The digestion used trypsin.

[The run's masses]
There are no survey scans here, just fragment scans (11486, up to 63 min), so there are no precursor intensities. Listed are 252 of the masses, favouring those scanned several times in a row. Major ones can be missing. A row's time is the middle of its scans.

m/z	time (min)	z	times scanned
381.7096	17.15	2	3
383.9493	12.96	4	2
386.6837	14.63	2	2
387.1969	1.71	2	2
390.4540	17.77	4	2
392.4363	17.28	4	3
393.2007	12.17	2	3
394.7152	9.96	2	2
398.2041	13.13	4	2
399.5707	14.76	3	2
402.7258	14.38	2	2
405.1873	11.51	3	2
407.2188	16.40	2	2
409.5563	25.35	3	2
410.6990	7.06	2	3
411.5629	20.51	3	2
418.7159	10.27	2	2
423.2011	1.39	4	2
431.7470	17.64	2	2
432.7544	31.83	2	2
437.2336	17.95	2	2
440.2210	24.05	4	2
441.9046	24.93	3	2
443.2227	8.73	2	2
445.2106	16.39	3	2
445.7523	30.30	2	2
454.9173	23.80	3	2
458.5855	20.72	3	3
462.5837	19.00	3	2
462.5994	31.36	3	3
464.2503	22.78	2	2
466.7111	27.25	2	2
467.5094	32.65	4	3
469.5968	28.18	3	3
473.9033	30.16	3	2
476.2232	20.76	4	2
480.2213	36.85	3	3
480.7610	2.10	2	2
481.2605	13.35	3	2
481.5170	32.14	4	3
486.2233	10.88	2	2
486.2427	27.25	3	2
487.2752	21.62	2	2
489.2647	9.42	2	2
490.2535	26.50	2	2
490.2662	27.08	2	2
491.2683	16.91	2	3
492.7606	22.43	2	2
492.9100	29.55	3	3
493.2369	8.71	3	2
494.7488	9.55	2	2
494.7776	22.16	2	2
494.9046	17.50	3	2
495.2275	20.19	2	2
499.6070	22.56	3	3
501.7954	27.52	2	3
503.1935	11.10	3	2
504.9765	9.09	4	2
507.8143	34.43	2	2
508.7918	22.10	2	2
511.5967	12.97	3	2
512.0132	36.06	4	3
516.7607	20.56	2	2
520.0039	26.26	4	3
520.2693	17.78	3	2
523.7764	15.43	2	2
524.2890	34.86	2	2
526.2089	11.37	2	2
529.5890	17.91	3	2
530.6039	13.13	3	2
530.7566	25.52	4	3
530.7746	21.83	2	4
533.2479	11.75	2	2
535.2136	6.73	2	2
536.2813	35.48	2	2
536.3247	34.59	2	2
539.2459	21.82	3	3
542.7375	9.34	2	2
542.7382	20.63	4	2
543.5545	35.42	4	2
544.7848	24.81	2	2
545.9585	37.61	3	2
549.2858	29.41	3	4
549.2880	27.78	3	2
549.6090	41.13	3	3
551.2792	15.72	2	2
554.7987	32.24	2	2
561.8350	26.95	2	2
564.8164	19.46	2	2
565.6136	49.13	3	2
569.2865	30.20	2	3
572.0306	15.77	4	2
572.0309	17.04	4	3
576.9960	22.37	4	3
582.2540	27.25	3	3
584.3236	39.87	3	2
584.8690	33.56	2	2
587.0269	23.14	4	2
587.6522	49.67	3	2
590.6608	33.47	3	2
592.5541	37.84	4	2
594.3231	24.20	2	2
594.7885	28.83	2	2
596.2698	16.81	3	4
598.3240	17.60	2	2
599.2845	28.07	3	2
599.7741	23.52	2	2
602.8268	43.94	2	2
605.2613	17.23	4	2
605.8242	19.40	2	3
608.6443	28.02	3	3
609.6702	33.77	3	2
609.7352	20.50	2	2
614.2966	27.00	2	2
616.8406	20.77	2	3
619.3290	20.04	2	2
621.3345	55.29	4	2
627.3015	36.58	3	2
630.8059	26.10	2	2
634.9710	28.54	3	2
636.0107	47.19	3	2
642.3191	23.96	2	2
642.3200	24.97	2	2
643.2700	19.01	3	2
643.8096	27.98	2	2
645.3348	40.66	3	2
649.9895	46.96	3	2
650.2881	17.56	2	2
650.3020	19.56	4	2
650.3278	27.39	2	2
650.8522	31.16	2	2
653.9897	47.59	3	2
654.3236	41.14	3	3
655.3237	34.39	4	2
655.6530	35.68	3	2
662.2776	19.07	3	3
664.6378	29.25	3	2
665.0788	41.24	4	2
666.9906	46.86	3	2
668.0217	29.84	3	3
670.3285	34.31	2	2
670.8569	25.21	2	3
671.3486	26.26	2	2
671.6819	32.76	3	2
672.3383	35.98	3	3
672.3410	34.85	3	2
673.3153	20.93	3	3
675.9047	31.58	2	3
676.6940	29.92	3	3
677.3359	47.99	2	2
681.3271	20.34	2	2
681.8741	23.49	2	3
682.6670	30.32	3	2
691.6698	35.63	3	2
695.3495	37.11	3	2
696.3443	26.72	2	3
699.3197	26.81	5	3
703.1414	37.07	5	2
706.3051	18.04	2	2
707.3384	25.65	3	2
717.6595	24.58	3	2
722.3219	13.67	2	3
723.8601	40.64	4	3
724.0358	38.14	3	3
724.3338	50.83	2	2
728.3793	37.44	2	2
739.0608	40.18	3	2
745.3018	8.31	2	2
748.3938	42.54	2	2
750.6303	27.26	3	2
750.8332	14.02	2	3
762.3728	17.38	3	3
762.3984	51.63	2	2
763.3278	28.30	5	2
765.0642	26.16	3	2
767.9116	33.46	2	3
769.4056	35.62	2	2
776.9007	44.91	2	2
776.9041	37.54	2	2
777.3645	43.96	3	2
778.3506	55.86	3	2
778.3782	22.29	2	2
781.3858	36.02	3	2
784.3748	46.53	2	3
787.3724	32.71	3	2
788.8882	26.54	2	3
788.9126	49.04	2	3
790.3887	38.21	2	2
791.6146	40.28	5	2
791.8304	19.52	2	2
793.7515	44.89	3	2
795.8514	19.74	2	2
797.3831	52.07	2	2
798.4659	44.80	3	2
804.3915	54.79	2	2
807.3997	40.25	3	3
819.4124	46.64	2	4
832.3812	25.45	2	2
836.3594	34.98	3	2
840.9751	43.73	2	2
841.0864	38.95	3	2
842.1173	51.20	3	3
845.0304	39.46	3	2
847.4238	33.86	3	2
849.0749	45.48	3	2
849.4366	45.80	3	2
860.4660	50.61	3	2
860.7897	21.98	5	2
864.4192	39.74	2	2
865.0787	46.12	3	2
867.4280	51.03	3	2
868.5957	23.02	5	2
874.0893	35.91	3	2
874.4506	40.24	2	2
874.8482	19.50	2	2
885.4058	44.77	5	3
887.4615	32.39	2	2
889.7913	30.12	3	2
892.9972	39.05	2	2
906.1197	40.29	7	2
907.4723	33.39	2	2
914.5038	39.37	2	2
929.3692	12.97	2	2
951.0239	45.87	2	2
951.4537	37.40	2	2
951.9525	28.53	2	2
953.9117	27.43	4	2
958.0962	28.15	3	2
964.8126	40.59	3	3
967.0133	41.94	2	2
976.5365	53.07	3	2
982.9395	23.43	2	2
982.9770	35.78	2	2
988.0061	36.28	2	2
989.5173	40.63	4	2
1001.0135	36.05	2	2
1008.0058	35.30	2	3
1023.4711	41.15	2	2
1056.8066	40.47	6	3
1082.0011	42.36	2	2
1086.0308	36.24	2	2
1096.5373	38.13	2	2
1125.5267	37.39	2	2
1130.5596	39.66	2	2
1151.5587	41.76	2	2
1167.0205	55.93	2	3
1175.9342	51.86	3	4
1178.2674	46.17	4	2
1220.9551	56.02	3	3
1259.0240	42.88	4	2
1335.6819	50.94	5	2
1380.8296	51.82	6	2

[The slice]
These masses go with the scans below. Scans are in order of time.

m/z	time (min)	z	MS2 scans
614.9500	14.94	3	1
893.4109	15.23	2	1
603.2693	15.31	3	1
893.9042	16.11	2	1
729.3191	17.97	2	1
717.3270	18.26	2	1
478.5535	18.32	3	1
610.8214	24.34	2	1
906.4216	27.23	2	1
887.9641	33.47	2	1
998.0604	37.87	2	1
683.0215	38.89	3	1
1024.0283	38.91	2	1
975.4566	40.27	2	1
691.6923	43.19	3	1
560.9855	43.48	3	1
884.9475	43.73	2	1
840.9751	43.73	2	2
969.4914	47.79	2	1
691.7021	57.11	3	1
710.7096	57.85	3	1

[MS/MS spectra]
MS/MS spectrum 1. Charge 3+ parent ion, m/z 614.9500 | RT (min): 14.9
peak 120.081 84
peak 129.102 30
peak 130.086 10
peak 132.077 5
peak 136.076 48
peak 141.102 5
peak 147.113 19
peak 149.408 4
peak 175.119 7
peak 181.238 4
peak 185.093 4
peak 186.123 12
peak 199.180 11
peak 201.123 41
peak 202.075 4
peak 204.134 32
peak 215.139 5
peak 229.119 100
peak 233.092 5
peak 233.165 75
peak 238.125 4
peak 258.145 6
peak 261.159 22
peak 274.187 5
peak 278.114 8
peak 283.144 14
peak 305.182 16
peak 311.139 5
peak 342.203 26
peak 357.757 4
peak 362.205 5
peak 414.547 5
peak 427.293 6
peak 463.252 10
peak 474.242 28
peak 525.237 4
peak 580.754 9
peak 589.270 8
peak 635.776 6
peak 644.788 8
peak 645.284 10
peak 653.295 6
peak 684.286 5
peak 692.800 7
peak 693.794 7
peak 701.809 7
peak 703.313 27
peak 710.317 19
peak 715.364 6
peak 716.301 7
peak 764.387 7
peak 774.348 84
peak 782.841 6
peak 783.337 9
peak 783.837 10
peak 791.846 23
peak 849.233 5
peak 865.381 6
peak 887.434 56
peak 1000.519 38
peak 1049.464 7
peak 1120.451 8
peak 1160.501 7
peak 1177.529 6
Ion assignments: immonium F at 120.081, a2 at 233.165, immonium Y at 136.076, y2 at 204.134, y1-H2O at 129.102, y13++ at 791.846, b2 at 261.159, y12++ at 710.317, y1 at 147.113, y3 at 305.182, int FY-CO at 283.144, y2-H2O at 186.123, y5 at 463.252, y11-NH3++ isotope at 645.284, y13-NH3++ isotope at 783.837, y1-NH3 at 130.086, y10-NH3++ at 580.754, y13-NH3++ at 783.337, y11-NH3++ at 644.788, y10++ at 589.270, int YN at 278.114, y12-NH3++ at 701.809, y9 at 1049.464, y10-NH3 at 1160.501, y10 at 1177.529, y11++ at 653.295, y13-H2O++ at 782.841, y14++ at 865.381, int FY at 311.139, y9++ at 525.237
Candidate peptides:
- IFYNQQNH(+57.02)YDGTTGK - 0.50
- IFYNQQNHYD(+57.02)GTTGK - 0.20

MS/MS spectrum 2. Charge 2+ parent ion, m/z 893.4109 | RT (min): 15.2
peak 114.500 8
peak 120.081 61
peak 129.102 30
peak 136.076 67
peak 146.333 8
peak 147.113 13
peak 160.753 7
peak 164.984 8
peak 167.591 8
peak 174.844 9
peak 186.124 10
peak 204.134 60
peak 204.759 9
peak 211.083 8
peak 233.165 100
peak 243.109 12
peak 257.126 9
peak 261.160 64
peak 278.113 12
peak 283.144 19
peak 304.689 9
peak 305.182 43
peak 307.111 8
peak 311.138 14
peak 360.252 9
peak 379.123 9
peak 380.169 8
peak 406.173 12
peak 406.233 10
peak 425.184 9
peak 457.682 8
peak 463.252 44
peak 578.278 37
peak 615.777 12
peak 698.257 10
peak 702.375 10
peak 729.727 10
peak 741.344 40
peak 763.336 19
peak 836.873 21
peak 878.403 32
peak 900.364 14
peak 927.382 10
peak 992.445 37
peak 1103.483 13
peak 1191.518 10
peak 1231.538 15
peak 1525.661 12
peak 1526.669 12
Ion assignments: a2 at 233.165, immonium Y at 136.076, b2 at 261.160, immonium F at 120.081, y2 at 204.134, y5 at 463.252, y3 at 305.182, y7 at 741.344, y9 at 992.445, y6 at 578.278, y8 at 878.403, y1-H2O at 129.102, y14++ at 836.873, int FY-CO at 283.144, y13++ at 763.336, y11-NH3 at 1231.538, int FY at 311.138, y1 at 147.113, y10-NH3 at 1103.483, y13 isotope at 1526.669, int YN at 278.113, y11-H2O++ at 615.777, y13 at 1525.661, int YNQ at 406.173, int NQ at 243.109, b9-NH3 at 1191.518, y4 at 406.233, y2-H2O at 186.124, int FYN at 425.184, int QQ at 257.126, int QNH at 380.169
Candidate peptides:
- IFYNQQNHYDGTTGK - 0.99

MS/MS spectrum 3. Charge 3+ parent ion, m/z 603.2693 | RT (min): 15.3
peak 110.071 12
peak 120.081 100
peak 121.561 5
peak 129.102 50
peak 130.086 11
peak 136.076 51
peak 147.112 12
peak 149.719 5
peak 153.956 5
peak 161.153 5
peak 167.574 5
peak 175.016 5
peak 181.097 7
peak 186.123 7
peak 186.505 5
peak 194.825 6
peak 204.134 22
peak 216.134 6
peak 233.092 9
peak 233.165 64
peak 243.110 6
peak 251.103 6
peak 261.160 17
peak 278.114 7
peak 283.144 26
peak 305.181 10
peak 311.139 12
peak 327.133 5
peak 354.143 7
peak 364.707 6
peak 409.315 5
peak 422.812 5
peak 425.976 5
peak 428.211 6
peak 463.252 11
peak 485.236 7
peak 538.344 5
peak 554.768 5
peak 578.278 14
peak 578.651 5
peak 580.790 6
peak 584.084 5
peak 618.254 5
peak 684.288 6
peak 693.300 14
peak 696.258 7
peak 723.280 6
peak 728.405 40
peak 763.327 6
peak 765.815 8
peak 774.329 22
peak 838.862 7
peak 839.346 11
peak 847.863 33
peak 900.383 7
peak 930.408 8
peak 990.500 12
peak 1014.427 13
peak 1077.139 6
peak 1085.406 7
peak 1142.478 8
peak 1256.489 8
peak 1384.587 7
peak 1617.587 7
Compared with scan 2, this peptide measures about 21.98 Da heavier. The peaks in common include that scan's b2, y1, y2, y3 and y5. Moved by the same mass, divided by the ion's charge: scan 2's y7 to 763.327, y8 to 900.383, y9 to 1014.427, y13++ to 774.329, y14++ to 847.863.
Ion assignments: immonium F at 120.081, a2 at 233.165, immonium Y at 136.076, y1-H2O at 129.102, y14++ at 847.863, int FY-CO at 283.144, y2 at 204.134, y13++ at 774.329, b2 at 261.160, y9 at 1014.427, y1 at 147.112, int FY at 311.139, immonium H at 110.071, y1-NH3 at 130.086, y5 at 463.252, y14-NH3++ at 839.346, y3 at 305.181, y10 at 1142.478, y13-NH3++ at 765.815, y12 at 1384.587, y2-H2O at 186.123, y8 at 900.383, int YN at 278.114, y14-H2O++ at 838.862, y12-NH3++ at 684.288, y7 at 763.327, int NQ at 243.110
Candidate peptides:
- IFYNQQNHYDGTTGK + a sodium ion in place of a proton (+21.982 Da) (site open) - 0.90

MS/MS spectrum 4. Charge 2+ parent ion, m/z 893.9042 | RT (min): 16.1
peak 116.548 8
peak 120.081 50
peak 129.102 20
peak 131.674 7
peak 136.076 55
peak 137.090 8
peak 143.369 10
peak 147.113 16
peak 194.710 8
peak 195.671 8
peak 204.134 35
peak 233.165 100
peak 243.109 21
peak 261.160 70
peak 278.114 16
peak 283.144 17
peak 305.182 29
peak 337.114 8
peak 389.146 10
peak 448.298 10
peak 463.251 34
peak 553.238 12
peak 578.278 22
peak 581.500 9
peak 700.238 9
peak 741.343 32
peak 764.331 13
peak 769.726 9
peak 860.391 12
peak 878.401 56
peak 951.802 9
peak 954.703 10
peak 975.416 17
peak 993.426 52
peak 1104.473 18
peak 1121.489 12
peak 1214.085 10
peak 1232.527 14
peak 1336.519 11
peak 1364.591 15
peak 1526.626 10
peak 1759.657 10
Relative to scan 2, the neutral mass is about 0.99 Da heavier. Shared peaks include that scan's b2, y1, y2, y3, y5, y6, y7 and y8. Moved by the same mass: that scan's y9 to 993.426.
Ion assignments: a2 at 233.165, b2 at 261.160, y8 at 878.401, immonium Y at 136.076, y9 at 993.426, immonium F at 120.081, y2 at 204.134, y5 at 463.251, y7 at 741.343, y3 at 305.182, y6 at 578.278, int NQ at 243.109, y1-H2O at 129.102, y9-H2O at 975.416, y1 at 147.113, int YN at 278.114, y11-NH3 at 1232.527, y8-H2O at 860.391, int FYNQ at 553.238, y10 at 1121.489
Candidate peptides:
- IFYNQQN(+0.98)HYDGTTGK - 0.99

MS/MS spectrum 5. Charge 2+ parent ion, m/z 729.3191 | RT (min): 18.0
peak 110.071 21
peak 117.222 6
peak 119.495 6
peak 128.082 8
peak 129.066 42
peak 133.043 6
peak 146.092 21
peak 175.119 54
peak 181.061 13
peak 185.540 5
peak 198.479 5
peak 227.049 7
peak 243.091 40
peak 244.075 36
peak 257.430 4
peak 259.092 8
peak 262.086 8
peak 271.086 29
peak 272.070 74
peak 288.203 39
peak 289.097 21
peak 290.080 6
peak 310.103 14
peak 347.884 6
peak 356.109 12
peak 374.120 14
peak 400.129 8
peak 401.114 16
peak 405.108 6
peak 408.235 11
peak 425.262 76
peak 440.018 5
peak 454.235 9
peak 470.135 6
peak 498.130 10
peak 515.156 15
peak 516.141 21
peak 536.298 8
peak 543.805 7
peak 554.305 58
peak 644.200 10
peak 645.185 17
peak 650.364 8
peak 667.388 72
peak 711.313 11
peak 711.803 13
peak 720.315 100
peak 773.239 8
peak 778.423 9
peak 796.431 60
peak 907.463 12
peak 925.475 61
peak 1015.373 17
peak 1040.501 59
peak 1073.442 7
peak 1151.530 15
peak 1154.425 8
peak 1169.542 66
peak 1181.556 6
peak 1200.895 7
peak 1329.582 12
Ion assignments: precursor-H2O++ at 720.315, y3 at 425.262, b2-NH3 at 272.070, y5 at 667.388, y9 at 1169.542, y7 at 925.475, y6 at 796.431, y8 at 1040.501, y4 at 554.305, y1 at 175.119, y2 at 288.203, b2-H2O at 271.086, immonium H at 110.071, b4-NH3 at 516.141, b2 at 289.097, b5-NH3 at 645.185, b8-H2O at 1015.373, b3-NH3 at 401.114, b4-H2O at 515.156, y9-H2O at 1151.530, int EDE at 374.120, y7-H2O at 907.463, int EDE-H2O at 356.109, y10 at 1329.582, y3-NH3 at 408.235, b5-H2O at 644.200, y7-H2O++ at 454.235, y6-H2O at 778.423, y5-NH3 at 650.364, y4-H2O at 536.298, b6-H2O at 773.239, b3-H2O at 400.129, int C(+57.02)E-CO at 262.086, int EE at 259.092, int C(+57.02)E at 290.080, int C(+57.02)ED at 405.108, immonium C(cam) at 133.043
Candidate peptides:
- QC(+57.02)EDEELEHLR - 0.99

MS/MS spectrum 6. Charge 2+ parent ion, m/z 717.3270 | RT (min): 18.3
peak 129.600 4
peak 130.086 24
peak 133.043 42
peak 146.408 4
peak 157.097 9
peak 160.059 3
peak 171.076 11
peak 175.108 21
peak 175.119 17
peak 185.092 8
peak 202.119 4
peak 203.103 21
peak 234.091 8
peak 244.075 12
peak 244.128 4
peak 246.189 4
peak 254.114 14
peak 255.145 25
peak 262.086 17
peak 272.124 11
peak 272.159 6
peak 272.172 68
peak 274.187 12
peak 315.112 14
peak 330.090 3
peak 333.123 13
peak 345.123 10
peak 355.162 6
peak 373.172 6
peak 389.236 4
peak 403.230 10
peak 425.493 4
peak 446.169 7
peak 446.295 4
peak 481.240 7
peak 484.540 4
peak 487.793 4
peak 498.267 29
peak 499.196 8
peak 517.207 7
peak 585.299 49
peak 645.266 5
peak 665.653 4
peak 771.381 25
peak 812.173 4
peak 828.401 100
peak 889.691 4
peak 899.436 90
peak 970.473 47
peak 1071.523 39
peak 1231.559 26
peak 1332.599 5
Ion assignments: y7 at 828.401, y8 at 899.436, y2 at 272.172, y5 at 585.299, y9 at 970.473, immonium C(cam) at 133.043, y10 at 1071.523, y4 at 498.267, y11 at 1231.559, y2-NH3 at 255.145, y6 at 771.381, b2 at 203.103, a2 at 175.108, y1 at 175.119, int TC(+57.02) at 262.086, int C(+57.02)TA-H2O at 315.112, int C(+57.02)TA at 333.123, int TC(+57.02)-H2O at 244.075, b3-H2O at 345.123, b2-H2O at 185.092, int TC(+57.02)-CO at 234.091, b5-H2O at 517.207, y4-NH3 at 481.240, b4-H2O at 446.169, b7-H2O at 645.266, y12 at 1332.599, int TAA at 244.128
Candidate peptides:
- TTC(+57.02)TAAGWSPEPR - 0.99

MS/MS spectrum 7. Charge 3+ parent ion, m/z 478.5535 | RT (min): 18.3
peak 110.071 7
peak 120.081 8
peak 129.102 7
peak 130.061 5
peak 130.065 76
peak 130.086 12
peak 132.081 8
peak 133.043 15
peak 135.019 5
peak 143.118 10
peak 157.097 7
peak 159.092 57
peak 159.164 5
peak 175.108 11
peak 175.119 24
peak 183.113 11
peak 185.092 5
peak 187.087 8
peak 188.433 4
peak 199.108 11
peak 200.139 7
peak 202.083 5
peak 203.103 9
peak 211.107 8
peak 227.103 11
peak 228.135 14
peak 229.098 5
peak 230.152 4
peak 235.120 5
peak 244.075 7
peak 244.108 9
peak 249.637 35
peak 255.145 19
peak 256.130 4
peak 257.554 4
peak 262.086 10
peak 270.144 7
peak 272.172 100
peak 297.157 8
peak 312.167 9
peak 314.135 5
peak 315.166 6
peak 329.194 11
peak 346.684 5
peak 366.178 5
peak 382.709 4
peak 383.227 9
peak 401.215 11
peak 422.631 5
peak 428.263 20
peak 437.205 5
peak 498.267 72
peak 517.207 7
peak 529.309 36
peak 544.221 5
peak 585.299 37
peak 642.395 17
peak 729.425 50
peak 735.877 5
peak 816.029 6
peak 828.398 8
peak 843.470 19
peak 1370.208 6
The same neutral mass as scan 6, in a different charge state and at about the same time. Recurring here: scan 6's b2, y1, y2, y4, y5 and y7.
Ion assignments: y2 at 272.172, y4 at 498.267, immonium W at 159.092, y5 at 585.299, y4++ at 249.637, y1 at 175.119, y2-NH3 at 255.145, immonium C(cam) at 133.043, y3 at 401.215, int PE at 227.103, a2 at 175.108, int PE-CO at 199.108, int TC(+57.02) at 262.086, b2 at 203.103, int GW at 244.108, y7 at 828.398, int TC(+57.02)-H2O at 244.075, b5-H2O at 517.207, b2-H2O at 185.092, int SPE at 314.135
Candidate peptides:
- TTC(+57.02)TAAGWSPEPR - 0.99

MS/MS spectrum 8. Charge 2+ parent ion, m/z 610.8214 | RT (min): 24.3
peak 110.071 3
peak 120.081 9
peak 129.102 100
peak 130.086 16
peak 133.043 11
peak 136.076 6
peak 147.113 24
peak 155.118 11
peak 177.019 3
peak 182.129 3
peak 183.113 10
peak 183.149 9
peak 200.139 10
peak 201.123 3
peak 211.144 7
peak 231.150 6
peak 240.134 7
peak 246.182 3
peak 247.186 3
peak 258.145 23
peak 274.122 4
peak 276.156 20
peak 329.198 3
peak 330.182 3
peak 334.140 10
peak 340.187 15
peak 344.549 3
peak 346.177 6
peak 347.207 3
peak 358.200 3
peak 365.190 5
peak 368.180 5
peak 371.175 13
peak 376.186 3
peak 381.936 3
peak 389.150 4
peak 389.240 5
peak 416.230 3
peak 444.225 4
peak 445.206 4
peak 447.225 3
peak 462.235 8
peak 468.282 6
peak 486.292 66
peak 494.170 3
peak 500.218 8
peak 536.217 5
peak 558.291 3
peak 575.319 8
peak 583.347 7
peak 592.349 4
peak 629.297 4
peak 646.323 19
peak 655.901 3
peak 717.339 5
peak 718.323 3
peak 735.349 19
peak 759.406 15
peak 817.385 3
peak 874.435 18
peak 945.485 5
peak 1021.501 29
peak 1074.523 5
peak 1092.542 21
Ion assignments: y1-H2O at 129.102, y4 at 486.292, y8 at 1021.501, y1 at 147.113, y2-H2O at 258.145, y9 at 1092.542, y2 at 276.156, b6 at 735.349, y5 at 646.323, y7 at 874.435, y1-NH3 at 130.086, int PLE at 340.187, y6 at 759.406, int IC(+57.02)P at 371.175, immonium C(cam) at 133.043, int AFD at 334.140, b2-NH3 at 183.113, b2 at 200.139, int PL-CO at 183.149, immonium F at 120.081, b4 at 462.235, b5 at 575.319, int C(+57.02)PLE at 500.218, int PL at 211.144, y4-H2O at 468.282, b8 at 945.485, y3 at 389.240, b9 at 1074.523, int FDIC(+57.02) at 536.217, b6++ at 368.180, b6-H2O at 717.339, b4-H2O at 444.225, y5-NH3 at 629.297, int IC(+57.02) at 274.122, int DIC(+57.02) at 389.150, b4-NH3 at 445.206, b2-H2O at 182.129, b6-NH3 at 718.323, int AFDI at 447.225, b5-NH3 at 558.291, b3-NH3 at 330.182, b3-H2O at 329.198, b3 at 347.207, int FDI at 376.186
Candidate peptides:
- KAFDIC(+57.02)PLEK - 0.99

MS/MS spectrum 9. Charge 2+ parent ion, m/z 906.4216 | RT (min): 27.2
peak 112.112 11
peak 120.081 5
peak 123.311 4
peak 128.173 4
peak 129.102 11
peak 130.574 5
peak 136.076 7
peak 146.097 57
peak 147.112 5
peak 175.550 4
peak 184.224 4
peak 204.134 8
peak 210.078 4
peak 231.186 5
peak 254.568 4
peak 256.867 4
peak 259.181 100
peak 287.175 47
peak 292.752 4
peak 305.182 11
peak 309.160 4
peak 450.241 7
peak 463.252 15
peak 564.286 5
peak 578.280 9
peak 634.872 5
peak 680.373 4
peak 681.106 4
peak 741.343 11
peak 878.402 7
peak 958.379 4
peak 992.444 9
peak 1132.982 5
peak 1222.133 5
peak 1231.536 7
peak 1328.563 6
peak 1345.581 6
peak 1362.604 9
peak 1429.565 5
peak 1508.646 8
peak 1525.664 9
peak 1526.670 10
Relative to scan 2, this peptide measures about 26.02 Da heavier. The peaks in common include that scan's y2, y3, y5, y6, y7, y8, y9 and y13. Shifted by that mass: that scan's b2 to 287.175.
Ion assignments: a2 at 259.181, b2 at 287.175, y5 at 463.252, y3 at 305.182, y1-H2O at 129.102, a1 at 112.112, y7 at 741.343, y13 isotope at 1526.670, y12 at 1362.604, y9 at 992.444, y13 at 1525.664, y6 at 578.280, y2 at 204.134, y13-NH3 at 1508.646, y8 at 878.402, immonium Y at 136.076, b3 at 450.241, y11-NH3 at 1231.536, y12-NH3 at 1345.581, y1 at 147.112, b4 at 564.286, immonium F at 120.081
Candidate peptides:
- (+26.02)-IFYNQQNHYDGTTGK - 0.90

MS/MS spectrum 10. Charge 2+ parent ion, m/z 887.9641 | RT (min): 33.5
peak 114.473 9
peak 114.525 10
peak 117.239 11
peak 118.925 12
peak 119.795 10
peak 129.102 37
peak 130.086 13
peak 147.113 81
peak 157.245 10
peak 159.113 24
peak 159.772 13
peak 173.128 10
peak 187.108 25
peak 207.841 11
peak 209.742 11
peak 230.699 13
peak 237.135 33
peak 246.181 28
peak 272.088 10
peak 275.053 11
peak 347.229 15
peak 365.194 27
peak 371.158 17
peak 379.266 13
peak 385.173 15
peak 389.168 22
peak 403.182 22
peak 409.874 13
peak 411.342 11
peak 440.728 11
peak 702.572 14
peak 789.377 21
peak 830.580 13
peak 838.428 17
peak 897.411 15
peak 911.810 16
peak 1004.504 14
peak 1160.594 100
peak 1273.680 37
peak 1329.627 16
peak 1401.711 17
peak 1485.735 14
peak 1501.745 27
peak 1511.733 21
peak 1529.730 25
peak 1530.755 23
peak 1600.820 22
Ion assignments: no assignments
Candidate peptides: unknown

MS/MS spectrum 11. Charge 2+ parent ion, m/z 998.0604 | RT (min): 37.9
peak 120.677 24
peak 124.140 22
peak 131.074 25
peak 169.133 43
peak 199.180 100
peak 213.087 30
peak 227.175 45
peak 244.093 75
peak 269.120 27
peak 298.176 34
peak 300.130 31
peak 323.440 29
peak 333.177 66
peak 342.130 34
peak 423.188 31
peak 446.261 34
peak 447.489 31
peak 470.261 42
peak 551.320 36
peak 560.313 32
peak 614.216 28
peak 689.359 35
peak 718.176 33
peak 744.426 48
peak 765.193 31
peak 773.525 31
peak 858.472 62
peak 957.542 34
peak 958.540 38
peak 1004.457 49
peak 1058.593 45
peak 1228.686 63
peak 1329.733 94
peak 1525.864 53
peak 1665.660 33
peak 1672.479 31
Ion assignments: a2 at 199.180, y13 at 1329.733, int QD at 244.093, y3 at 333.177, y12 at 1228.686, y8 at 858.472, y15 at 1525.864, y7 at 744.426, b2 at 227.175, y10 at 1058.593, b4 at 470.261, y9 isotope at 958.540, int PVT at 298.176, y4 at 446.261, y9 at 957.542, int NGQ at 300.130, int DP at 213.087
Candidate peptides:
- LIQDPVTGLTVNGQIIGEK - 0.99

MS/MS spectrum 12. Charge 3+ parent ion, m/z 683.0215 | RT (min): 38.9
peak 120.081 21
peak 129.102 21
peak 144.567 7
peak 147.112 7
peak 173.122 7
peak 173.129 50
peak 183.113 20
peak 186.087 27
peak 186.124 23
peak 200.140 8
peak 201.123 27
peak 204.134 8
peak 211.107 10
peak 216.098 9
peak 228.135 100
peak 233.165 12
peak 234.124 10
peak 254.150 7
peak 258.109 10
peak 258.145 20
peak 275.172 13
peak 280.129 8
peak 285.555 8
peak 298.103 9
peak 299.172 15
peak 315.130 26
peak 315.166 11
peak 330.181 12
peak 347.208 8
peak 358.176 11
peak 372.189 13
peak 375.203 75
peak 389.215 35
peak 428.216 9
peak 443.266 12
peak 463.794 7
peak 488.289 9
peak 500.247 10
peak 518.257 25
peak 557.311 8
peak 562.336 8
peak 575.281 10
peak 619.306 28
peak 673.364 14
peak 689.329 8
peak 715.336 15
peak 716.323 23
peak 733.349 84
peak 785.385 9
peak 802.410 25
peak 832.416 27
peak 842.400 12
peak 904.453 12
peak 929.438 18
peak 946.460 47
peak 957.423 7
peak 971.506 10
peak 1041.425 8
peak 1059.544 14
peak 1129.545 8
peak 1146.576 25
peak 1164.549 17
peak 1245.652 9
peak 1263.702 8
Ion assignments: b2 at 228.135, y6 at 733.349, b3 at 375.203, int SL-CO at 173.129, y8 at 946.460, y3 at 389.215, y5 at 619.306, y7 at 832.416, int SL at 201.123, int GQ at 186.087, int GQE at 315.130, y4 at 518.257, y10 at 1146.576, b7 at 802.410, y6-NH3 at 716.323, immonium F at 120.081, y1-H2O at 129.102, int SL-H2O at 183.113, y2-NH3 at 258.145, y8-NH3 at 929.438, y6-H2O at 715.336, int LGQ at 299.172, y9 at 1059.544, b6 at 673.364, y2 at 275.172, y3-NH3 at 372.189, b3-NH3 at 358.176, int SLN at 315.166, y4-H2O at 500.247, int QE at 258.109, b2-NH3 at 211.107, int LGQE at 428.216, b7-NH3 at 785.385, int NT at 216.098, b4 at 488.289, y11 at 1245.652, y10-NH3 at 1129.545, a3 at 347.208, a2 at 200.140, y1 at 147.112
Candidate peptides:
- INFLGQEVSLNVNTENQK - 0.99

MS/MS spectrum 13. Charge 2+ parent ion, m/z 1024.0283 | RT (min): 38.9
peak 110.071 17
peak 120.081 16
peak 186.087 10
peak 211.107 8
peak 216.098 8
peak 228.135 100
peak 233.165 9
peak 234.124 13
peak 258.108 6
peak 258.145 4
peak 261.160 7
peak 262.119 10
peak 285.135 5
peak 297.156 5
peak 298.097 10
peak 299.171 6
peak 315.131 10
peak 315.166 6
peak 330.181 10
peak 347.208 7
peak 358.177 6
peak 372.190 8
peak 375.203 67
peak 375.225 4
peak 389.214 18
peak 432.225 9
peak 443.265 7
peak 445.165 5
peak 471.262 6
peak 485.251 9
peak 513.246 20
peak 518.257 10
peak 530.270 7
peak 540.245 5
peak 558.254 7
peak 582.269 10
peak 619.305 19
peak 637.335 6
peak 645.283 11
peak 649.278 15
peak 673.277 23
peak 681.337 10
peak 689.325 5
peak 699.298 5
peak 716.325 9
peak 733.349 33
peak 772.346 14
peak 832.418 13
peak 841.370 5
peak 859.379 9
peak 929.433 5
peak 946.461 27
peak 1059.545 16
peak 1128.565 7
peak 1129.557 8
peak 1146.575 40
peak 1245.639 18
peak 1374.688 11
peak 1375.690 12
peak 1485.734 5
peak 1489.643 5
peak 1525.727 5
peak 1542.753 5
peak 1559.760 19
The same neutral mass as scan 12, in a different charge state and at about the same time. Shared peaks include that scan's y4, y5, y6, y7, y8, y9, y10 and y11.
Ion assignments: b2 at 228.135, b3 at 375.203, y10 at 1146.575, y6 at 733.349, y8 at 946.461, y5 at 619.305, y14 at 1559.760, y3 at 389.214, y11 at 1245.639, immonium F at 120.081, y9 at 1059.545, y7 at 832.418, int NF-CO at 234.124, y12 isotope at 1375.690, y12 at 1374.688, int NF at 262.119, y4 at 518.257, int GQE at 315.131, int GQ at 186.087, int FL-CO at 233.165, y6-NH3 at 716.325, int NFLG at 432.225, y3-NH3 at 372.190, b2-NH3 at 211.107, y10-NH3 at 1129.557, int NT at 216.098, a3 at 347.208, y9++ at 530.270, y10-H2O at 1128.565, int FL at 261.160, int SLN at 315.166, b3-NH3 at 358.177, b4-NH3 at 471.262, int QE at 258.108, int LGQ at 299.171, y8-NH3 at 929.433, int SLN-H2O at 297.156, y14-NH3 at 1542.753, y2-NH3 at 258.145
Candidate peptides:
- INFLGQEVSLNVNTENQK - 0.99

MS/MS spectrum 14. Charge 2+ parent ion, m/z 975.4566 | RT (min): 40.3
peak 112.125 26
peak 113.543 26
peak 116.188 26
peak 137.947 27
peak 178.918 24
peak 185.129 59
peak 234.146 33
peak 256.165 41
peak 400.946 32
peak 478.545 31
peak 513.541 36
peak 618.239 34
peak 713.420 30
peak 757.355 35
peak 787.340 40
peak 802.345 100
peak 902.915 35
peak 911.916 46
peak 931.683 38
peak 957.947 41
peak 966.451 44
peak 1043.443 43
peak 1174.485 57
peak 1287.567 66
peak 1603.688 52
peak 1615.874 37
Ion assignments: y12 at 1287.567, b2 at 185.129, y11 at 1174.485, b15 at 1603.688, precursor-H2O++ at 966.451, y10 at 1043.443, b3 at 256.165, y2 at 234.146
Candidate peptides:
- LAAYLMLMGSPSQSDISK plus a calcium ion in place of two protons (+37.947 Da), site not determined - 0.40

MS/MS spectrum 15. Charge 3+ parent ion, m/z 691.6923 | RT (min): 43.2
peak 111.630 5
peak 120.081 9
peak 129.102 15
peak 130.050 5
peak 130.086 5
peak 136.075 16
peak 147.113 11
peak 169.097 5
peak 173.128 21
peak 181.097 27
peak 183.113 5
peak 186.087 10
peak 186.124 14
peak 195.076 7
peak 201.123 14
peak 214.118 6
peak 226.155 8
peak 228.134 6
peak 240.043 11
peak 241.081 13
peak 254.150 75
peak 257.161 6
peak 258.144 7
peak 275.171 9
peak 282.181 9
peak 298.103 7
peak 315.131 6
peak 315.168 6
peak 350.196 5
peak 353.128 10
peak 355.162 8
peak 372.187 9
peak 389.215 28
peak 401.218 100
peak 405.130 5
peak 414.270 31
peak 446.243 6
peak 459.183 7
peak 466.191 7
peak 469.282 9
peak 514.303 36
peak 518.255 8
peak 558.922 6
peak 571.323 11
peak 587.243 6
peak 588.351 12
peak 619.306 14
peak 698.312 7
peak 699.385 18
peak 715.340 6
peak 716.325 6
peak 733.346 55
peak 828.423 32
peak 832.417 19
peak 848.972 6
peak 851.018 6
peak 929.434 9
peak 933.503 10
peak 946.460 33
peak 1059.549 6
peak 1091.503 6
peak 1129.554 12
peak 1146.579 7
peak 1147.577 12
Relative to scan 12, the neutral mass is about 26.01 Da heavier. Recurring here: that scan's y3, y4, y5, y6, y7, y8, y9 and y10. Shifted by that mass: that scan's b2 to 254.150, b3 to 401.218, b4 to 514.303, b6 to 699.385, b7 to 828.423.
Ion assignments: b3 at 401.218, b2 at 254.150, y6 at 733.346, b4 at 514.303, y8 at 946.460, b7 at 828.423, y3 at 389.215, int SL-CO at 173.128, y7 at 832.417, b6 at 699.385, y1-H2O at 129.102, int NV-CO at 186.124, y5 at 619.306, int SL at 201.123, y10-NH3 at 1129.554, b5 at 571.323, y1 at 147.113, int GQ at 186.087, y3-NH3 at 372.187, y2 at 275.171, y8-NH3 at 929.434, immonium F at 120.081, y4 at 518.255, a2 at 226.155, int NTEN at 459.183, y10 at 1146.579, y2-NH3 at 258.144, y6-H2O at 715.340, int LN at 228.134, y6-NH3 at 716.325, int GQE at 315.131, y2-H2O at 257.161, int SLN at 315.168, int NV at 214.118, y9 at 1059.549, int FLGQ at 446.243, int SL-H2O at 183.113, y1-NH3 at 130.086
Candidate peptides:
- (+26.02)-INFLGQEVSLNVNTENQK - 0.90

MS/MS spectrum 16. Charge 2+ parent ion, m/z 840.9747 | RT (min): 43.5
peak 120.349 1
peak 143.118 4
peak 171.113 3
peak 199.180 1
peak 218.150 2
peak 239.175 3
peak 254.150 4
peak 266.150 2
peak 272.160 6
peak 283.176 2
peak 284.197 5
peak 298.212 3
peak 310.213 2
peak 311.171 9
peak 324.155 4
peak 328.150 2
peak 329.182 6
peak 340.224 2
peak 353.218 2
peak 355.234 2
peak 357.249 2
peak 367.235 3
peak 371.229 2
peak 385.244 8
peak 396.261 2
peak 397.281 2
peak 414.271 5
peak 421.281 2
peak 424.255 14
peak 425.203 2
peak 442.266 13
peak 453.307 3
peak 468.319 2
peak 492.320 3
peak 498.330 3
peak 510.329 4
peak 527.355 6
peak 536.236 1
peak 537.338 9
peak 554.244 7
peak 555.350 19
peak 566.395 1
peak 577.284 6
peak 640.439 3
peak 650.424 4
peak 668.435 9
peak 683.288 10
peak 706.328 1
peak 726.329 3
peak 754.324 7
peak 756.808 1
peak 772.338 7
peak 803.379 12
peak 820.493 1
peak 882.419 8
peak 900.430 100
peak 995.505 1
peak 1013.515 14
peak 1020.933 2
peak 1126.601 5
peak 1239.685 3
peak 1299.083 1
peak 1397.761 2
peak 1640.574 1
Ion assignments: y8 at 900.430, b6 at 555.350, b5-H2O at 424.255, y9 at 1013.515, b5 at 442.266, y7 at 803.379, int PPETEE at 683.288, b6-H2O at 537.338, b7 at 668.435, y8-H2O at 882.419, int IISA at 385.244, int PPETE at 554.244, int ISA at 272.160, y3-H2O at 329.182, y5 at 577.284, a6 at 527.355, a5 at 414.271, y10 at 1126.601, b3 at 284.197, b7-H2O at 650.424, int ISA-H2O at 254.150, a2 at 143.118, int PPE at 324.155, y11 at 1239.685, b2 at 171.113, a7 at 640.439, int ALL at 298.212, b4-H2O at 353.218, b4 at 371.229, int PET at 328.150, int PPET at 425.203, y2 at 218.150, y13 at 1397.761, int LLPP at 421.281, y9-H2O at 995.505, y6 at 706.328
Candidate peptides:
- GIISALLLPPETEEAK - 0.99

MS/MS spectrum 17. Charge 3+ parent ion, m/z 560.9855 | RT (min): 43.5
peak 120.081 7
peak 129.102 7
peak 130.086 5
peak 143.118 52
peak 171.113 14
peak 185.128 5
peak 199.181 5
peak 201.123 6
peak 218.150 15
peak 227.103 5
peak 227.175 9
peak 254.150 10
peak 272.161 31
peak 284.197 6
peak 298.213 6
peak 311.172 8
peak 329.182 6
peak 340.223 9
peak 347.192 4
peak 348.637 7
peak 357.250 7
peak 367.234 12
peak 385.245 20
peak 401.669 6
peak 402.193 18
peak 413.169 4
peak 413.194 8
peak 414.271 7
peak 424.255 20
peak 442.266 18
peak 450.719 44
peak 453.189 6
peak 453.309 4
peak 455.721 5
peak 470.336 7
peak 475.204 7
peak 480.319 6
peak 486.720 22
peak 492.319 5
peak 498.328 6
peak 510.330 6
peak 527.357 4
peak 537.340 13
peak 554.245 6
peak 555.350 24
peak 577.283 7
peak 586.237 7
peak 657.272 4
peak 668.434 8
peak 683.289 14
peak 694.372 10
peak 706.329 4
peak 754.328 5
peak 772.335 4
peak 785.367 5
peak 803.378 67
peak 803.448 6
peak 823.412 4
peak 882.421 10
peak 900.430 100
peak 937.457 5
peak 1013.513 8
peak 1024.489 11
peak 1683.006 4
Same neutral mass as scan 16, at another charge and at about the same time. Recurring here: that scan's b6, b7, y2, y5, y6, y7, y8 and y9.
Ion assignments: y8 at 900.430, y7 at 803.378, a2 at 143.118, y8++ at 450.719, int ISA at 272.161, b6 at 555.350, b5-H2O at 424.255, int IISA at 385.245, y7++ at 402.193, b5 at 442.266, y2 at 218.150, b2 at 171.113, int PPETEE at 683.289, b6-H2O at 537.340, int ISA-H2O at 254.150, y8-H2O at 882.421, int II at 227.175, y9 at 1013.513, b7 at 668.434, int PETEE at 586.237, y1-H2O at 129.102, a5 at 414.271, y5 at 577.283, int PPETE at 554.245, y3-H2O at 329.182, y2-NH3 at 201.123, b3 at 284.197, int ALL at 298.213, int II-CO at 199.181, y7-H2O at 785.367, int AL at 185.128, y1-NH3 at 130.086, int PE at 227.103, y6 at 706.329, int PETEEA at 657.272, y3 at 347.192, a6 at 527.357
Candidate peptides:
- GIISALLLPPETEEAK - 0.99

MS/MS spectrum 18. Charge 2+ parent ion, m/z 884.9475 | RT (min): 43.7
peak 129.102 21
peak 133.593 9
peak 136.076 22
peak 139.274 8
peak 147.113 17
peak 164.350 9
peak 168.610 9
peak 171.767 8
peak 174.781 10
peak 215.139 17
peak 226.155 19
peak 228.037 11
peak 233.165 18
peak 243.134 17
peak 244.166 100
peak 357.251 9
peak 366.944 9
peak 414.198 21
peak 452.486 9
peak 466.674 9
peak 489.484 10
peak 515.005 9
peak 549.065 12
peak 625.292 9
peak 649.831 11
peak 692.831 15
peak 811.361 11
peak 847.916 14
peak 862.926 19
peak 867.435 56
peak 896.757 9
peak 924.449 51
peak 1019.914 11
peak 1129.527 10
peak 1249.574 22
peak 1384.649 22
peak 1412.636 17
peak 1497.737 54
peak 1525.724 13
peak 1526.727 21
Ion assignments: y2 at 244.166, a13 at 1497.737, b8 at 924.449, immonium Y at 136.076, b11 at 1249.574, a12 at 1384.649, b4 at 414.198, y1-H2O at 129.102, b13 isotope at 1526.727, y2-H2O at 226.155, y1 at 147.113, b2 at 243.134, b12 at 1412.636, a2 at 215.139, b13 at 1525.724, y9 at 1129.527, y3 at 357.251
Candidate peptides:
- IEGNLIFDPNNYLPK and a sodium ion in place of a proton (+21.982 Da), position not fixed by the fragments - 0.90

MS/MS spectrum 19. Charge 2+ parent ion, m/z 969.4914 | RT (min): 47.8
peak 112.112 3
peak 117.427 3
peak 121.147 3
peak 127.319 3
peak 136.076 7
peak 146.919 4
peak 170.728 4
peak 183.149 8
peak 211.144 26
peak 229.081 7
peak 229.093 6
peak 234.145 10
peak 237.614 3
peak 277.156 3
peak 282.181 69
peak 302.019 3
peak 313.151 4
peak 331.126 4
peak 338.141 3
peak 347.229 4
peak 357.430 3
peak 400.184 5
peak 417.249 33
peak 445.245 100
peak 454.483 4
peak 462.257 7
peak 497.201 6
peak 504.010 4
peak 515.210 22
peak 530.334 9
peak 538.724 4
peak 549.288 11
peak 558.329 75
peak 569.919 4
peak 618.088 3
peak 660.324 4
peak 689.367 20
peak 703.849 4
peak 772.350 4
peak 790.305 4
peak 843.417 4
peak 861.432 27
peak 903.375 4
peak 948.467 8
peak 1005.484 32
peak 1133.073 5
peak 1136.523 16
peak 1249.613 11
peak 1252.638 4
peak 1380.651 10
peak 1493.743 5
Ion assignments: b4 at 445.245, b5 at 558.329, b3 at 282.181, a4 at 417.249, y10 at 1005.484, y8 at 861.432, b2 at 211.144, int PSQSD at 515.210, b6 at 689.367, y11 at 1136.523, y5 at 549.288, y12 at 1249.613, y2 at 234.145, y13 at 1380.651, a5 at 530.334, a2 at 183.149, y9 at 948.467, y4 at 462.257, immonium Y at 136.076, y14 at 1493.743, int SPSQ at 400.184, int PSQ at 313.151, y6-NH3 at 660.324, y8-H2O at 843.417, int QSD at 331.126, y3 at 347.229, int YL at 277.156, a1 at 112.112
Candidate peptides:
- (+26.02)-LAAYLMLMGSPSQSDISK - 0.90

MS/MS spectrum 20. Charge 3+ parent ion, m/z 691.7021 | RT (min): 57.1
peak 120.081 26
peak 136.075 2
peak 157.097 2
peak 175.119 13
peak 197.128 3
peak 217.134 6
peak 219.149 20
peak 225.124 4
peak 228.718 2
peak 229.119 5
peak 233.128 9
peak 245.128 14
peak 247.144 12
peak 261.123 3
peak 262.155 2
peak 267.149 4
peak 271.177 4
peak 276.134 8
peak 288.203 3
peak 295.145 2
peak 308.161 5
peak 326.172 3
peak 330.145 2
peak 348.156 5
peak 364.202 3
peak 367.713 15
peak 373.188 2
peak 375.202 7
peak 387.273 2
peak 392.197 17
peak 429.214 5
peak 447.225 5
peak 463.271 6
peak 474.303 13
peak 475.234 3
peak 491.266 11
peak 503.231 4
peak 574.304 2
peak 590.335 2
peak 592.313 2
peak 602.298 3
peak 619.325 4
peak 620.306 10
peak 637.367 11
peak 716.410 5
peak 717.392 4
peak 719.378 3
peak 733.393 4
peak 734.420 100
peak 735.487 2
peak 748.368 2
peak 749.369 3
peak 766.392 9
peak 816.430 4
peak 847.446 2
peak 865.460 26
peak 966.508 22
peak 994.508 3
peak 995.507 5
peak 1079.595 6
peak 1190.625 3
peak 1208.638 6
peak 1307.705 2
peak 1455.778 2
Ion assignments: y6 at 734.420, b7 at 865.460, immonium F at 120.081, y8 at 966.508, a2 at 219.149, int PFF at 392.197, y6++ at 367.713, int PF at 245.128, y1 at 175.119, y4 at 474.303, b2 at 247.144, y5 at 637.367, int PFFV at 491.266, int PFFVE at 620.306, int PY-CO at 233.128, b6 at 766.392, int FQ at 276.134, b3 at 375.202, int PF-CO at 217.134, y9 at 1079.595, b10 at 1208.638, int PYSV at 447.225, int PYS at 348.156, y6-H2O at 716.410, int VE at 229.119, b5 at 619.325, y2-NH3 at 271.177, int FF-CO at 267.149, y6-NH3 at 717.392, int PFFVEL at 733.393, int PY at 261.123, b6-NH3 at 749.369, y2 at 288.203, b5-NH3 at 602.298, b10-H2O at 1190.625, b8 at 994.508, y12-NH3++ at 719.378, int FF at 295.145, y3 at 387.273, y11 at 1307.705, int FQP at 373.188, int PYS-H2O at 330.145, b7-H2O at 847.446, immonium Y at 136.075
Candidate peptides:
- VFQPFFVELTMPYSVIR - 0.99

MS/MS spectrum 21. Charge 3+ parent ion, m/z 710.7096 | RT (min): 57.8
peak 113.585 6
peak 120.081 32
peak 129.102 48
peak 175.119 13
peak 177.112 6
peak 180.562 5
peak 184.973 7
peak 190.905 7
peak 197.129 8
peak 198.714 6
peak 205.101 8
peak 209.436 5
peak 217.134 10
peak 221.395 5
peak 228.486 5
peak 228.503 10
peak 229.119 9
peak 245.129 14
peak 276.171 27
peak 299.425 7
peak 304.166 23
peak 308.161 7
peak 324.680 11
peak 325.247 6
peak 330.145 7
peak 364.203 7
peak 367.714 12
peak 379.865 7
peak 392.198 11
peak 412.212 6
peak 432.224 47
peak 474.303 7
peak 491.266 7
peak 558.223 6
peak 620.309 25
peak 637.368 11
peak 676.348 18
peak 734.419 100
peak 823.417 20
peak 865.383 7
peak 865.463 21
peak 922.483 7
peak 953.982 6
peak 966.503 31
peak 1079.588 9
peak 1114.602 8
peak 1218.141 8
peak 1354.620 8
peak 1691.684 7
Against scan 20, this peptide measures about 57.02 Da heavier. Recurring here: that scan's y1, y4, y5, y6, y6++, y8 and y9. Moved by the same mass: scan 20's b2 to 304.166, b3 to 432.224, b5 to 676.348, b6 to 823.417, b7 to 922.483.
Ion assignments: y6 at 734.419, a1 at 129.102, b3 at 432.224, immonium F at 120.081, y8 at 966.503, a2 at 276.171, int PFFVE at 620.309, b2 at 304.166, y7 at 865.463, b6 at 823.417, b5 at 676.348, int PF at 245.129, y1 at 175.119, y6++ at 367.714, int PFF at 392.198, y5 at 637.368, int PF-CO at 217.134, y9 at 1079.588, int VE at 229.119, y4 at 474.303, int PFFV at 491.266, b7 at 922.483
Candidate peptides:
- (+57.02)-VFQPFFVELTMPYSVIR - 0.75

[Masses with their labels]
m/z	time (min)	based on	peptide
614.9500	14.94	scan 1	IFYNQQNH(+57.02)YDGTTGK (only a guess)
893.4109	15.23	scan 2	IFYNQQNHYDGTTGK
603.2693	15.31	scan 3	IFYNQQNHYDGTTGK plus a sodium ion in place of a proton (+21.982 Da), site not determined
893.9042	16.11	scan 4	IFYNQQN(+0.98)HYDGTTGK
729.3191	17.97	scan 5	QC(+57.02)EDEELEHLR
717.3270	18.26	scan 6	TTC(+57.02)TAAGWSPEPR
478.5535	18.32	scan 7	TTC(+57.02)TAAGWSPEPR
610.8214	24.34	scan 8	KAFDIC(+57.02)PLEK
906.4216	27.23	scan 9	(+26.02)-IFYNQQNHYDGTTGK
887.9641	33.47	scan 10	unassigned
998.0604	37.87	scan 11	LIQDPVTGLTVNGQIIGEK
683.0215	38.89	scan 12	INFLGQEVSLNVNTENQK
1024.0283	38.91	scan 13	INFLGQEVSLNVNTENQK
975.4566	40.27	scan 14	LAAYLMLMGSPSQSDISK plus a calcium ion in place of two protons (+37.947 Da), site not determined (only a guess)
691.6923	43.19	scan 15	(+26.02)-INFLGQEVSLNVNTENQK
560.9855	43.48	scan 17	GIISALLLPPETEEAK
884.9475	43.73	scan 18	IEGNLIFDPNNYLPK with a sodium ion in place of a proton (+21.982 Da) (unlocalised)
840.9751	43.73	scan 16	GIISALLLPPETEEAK
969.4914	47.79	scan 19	(+26.02)-LAAYLMLMGSPSQSDISK
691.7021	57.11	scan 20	VFQPFFVELTMPYSVIR
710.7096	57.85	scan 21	(+57.02)-VFQPFFVELTMPYSVIR (uncertain)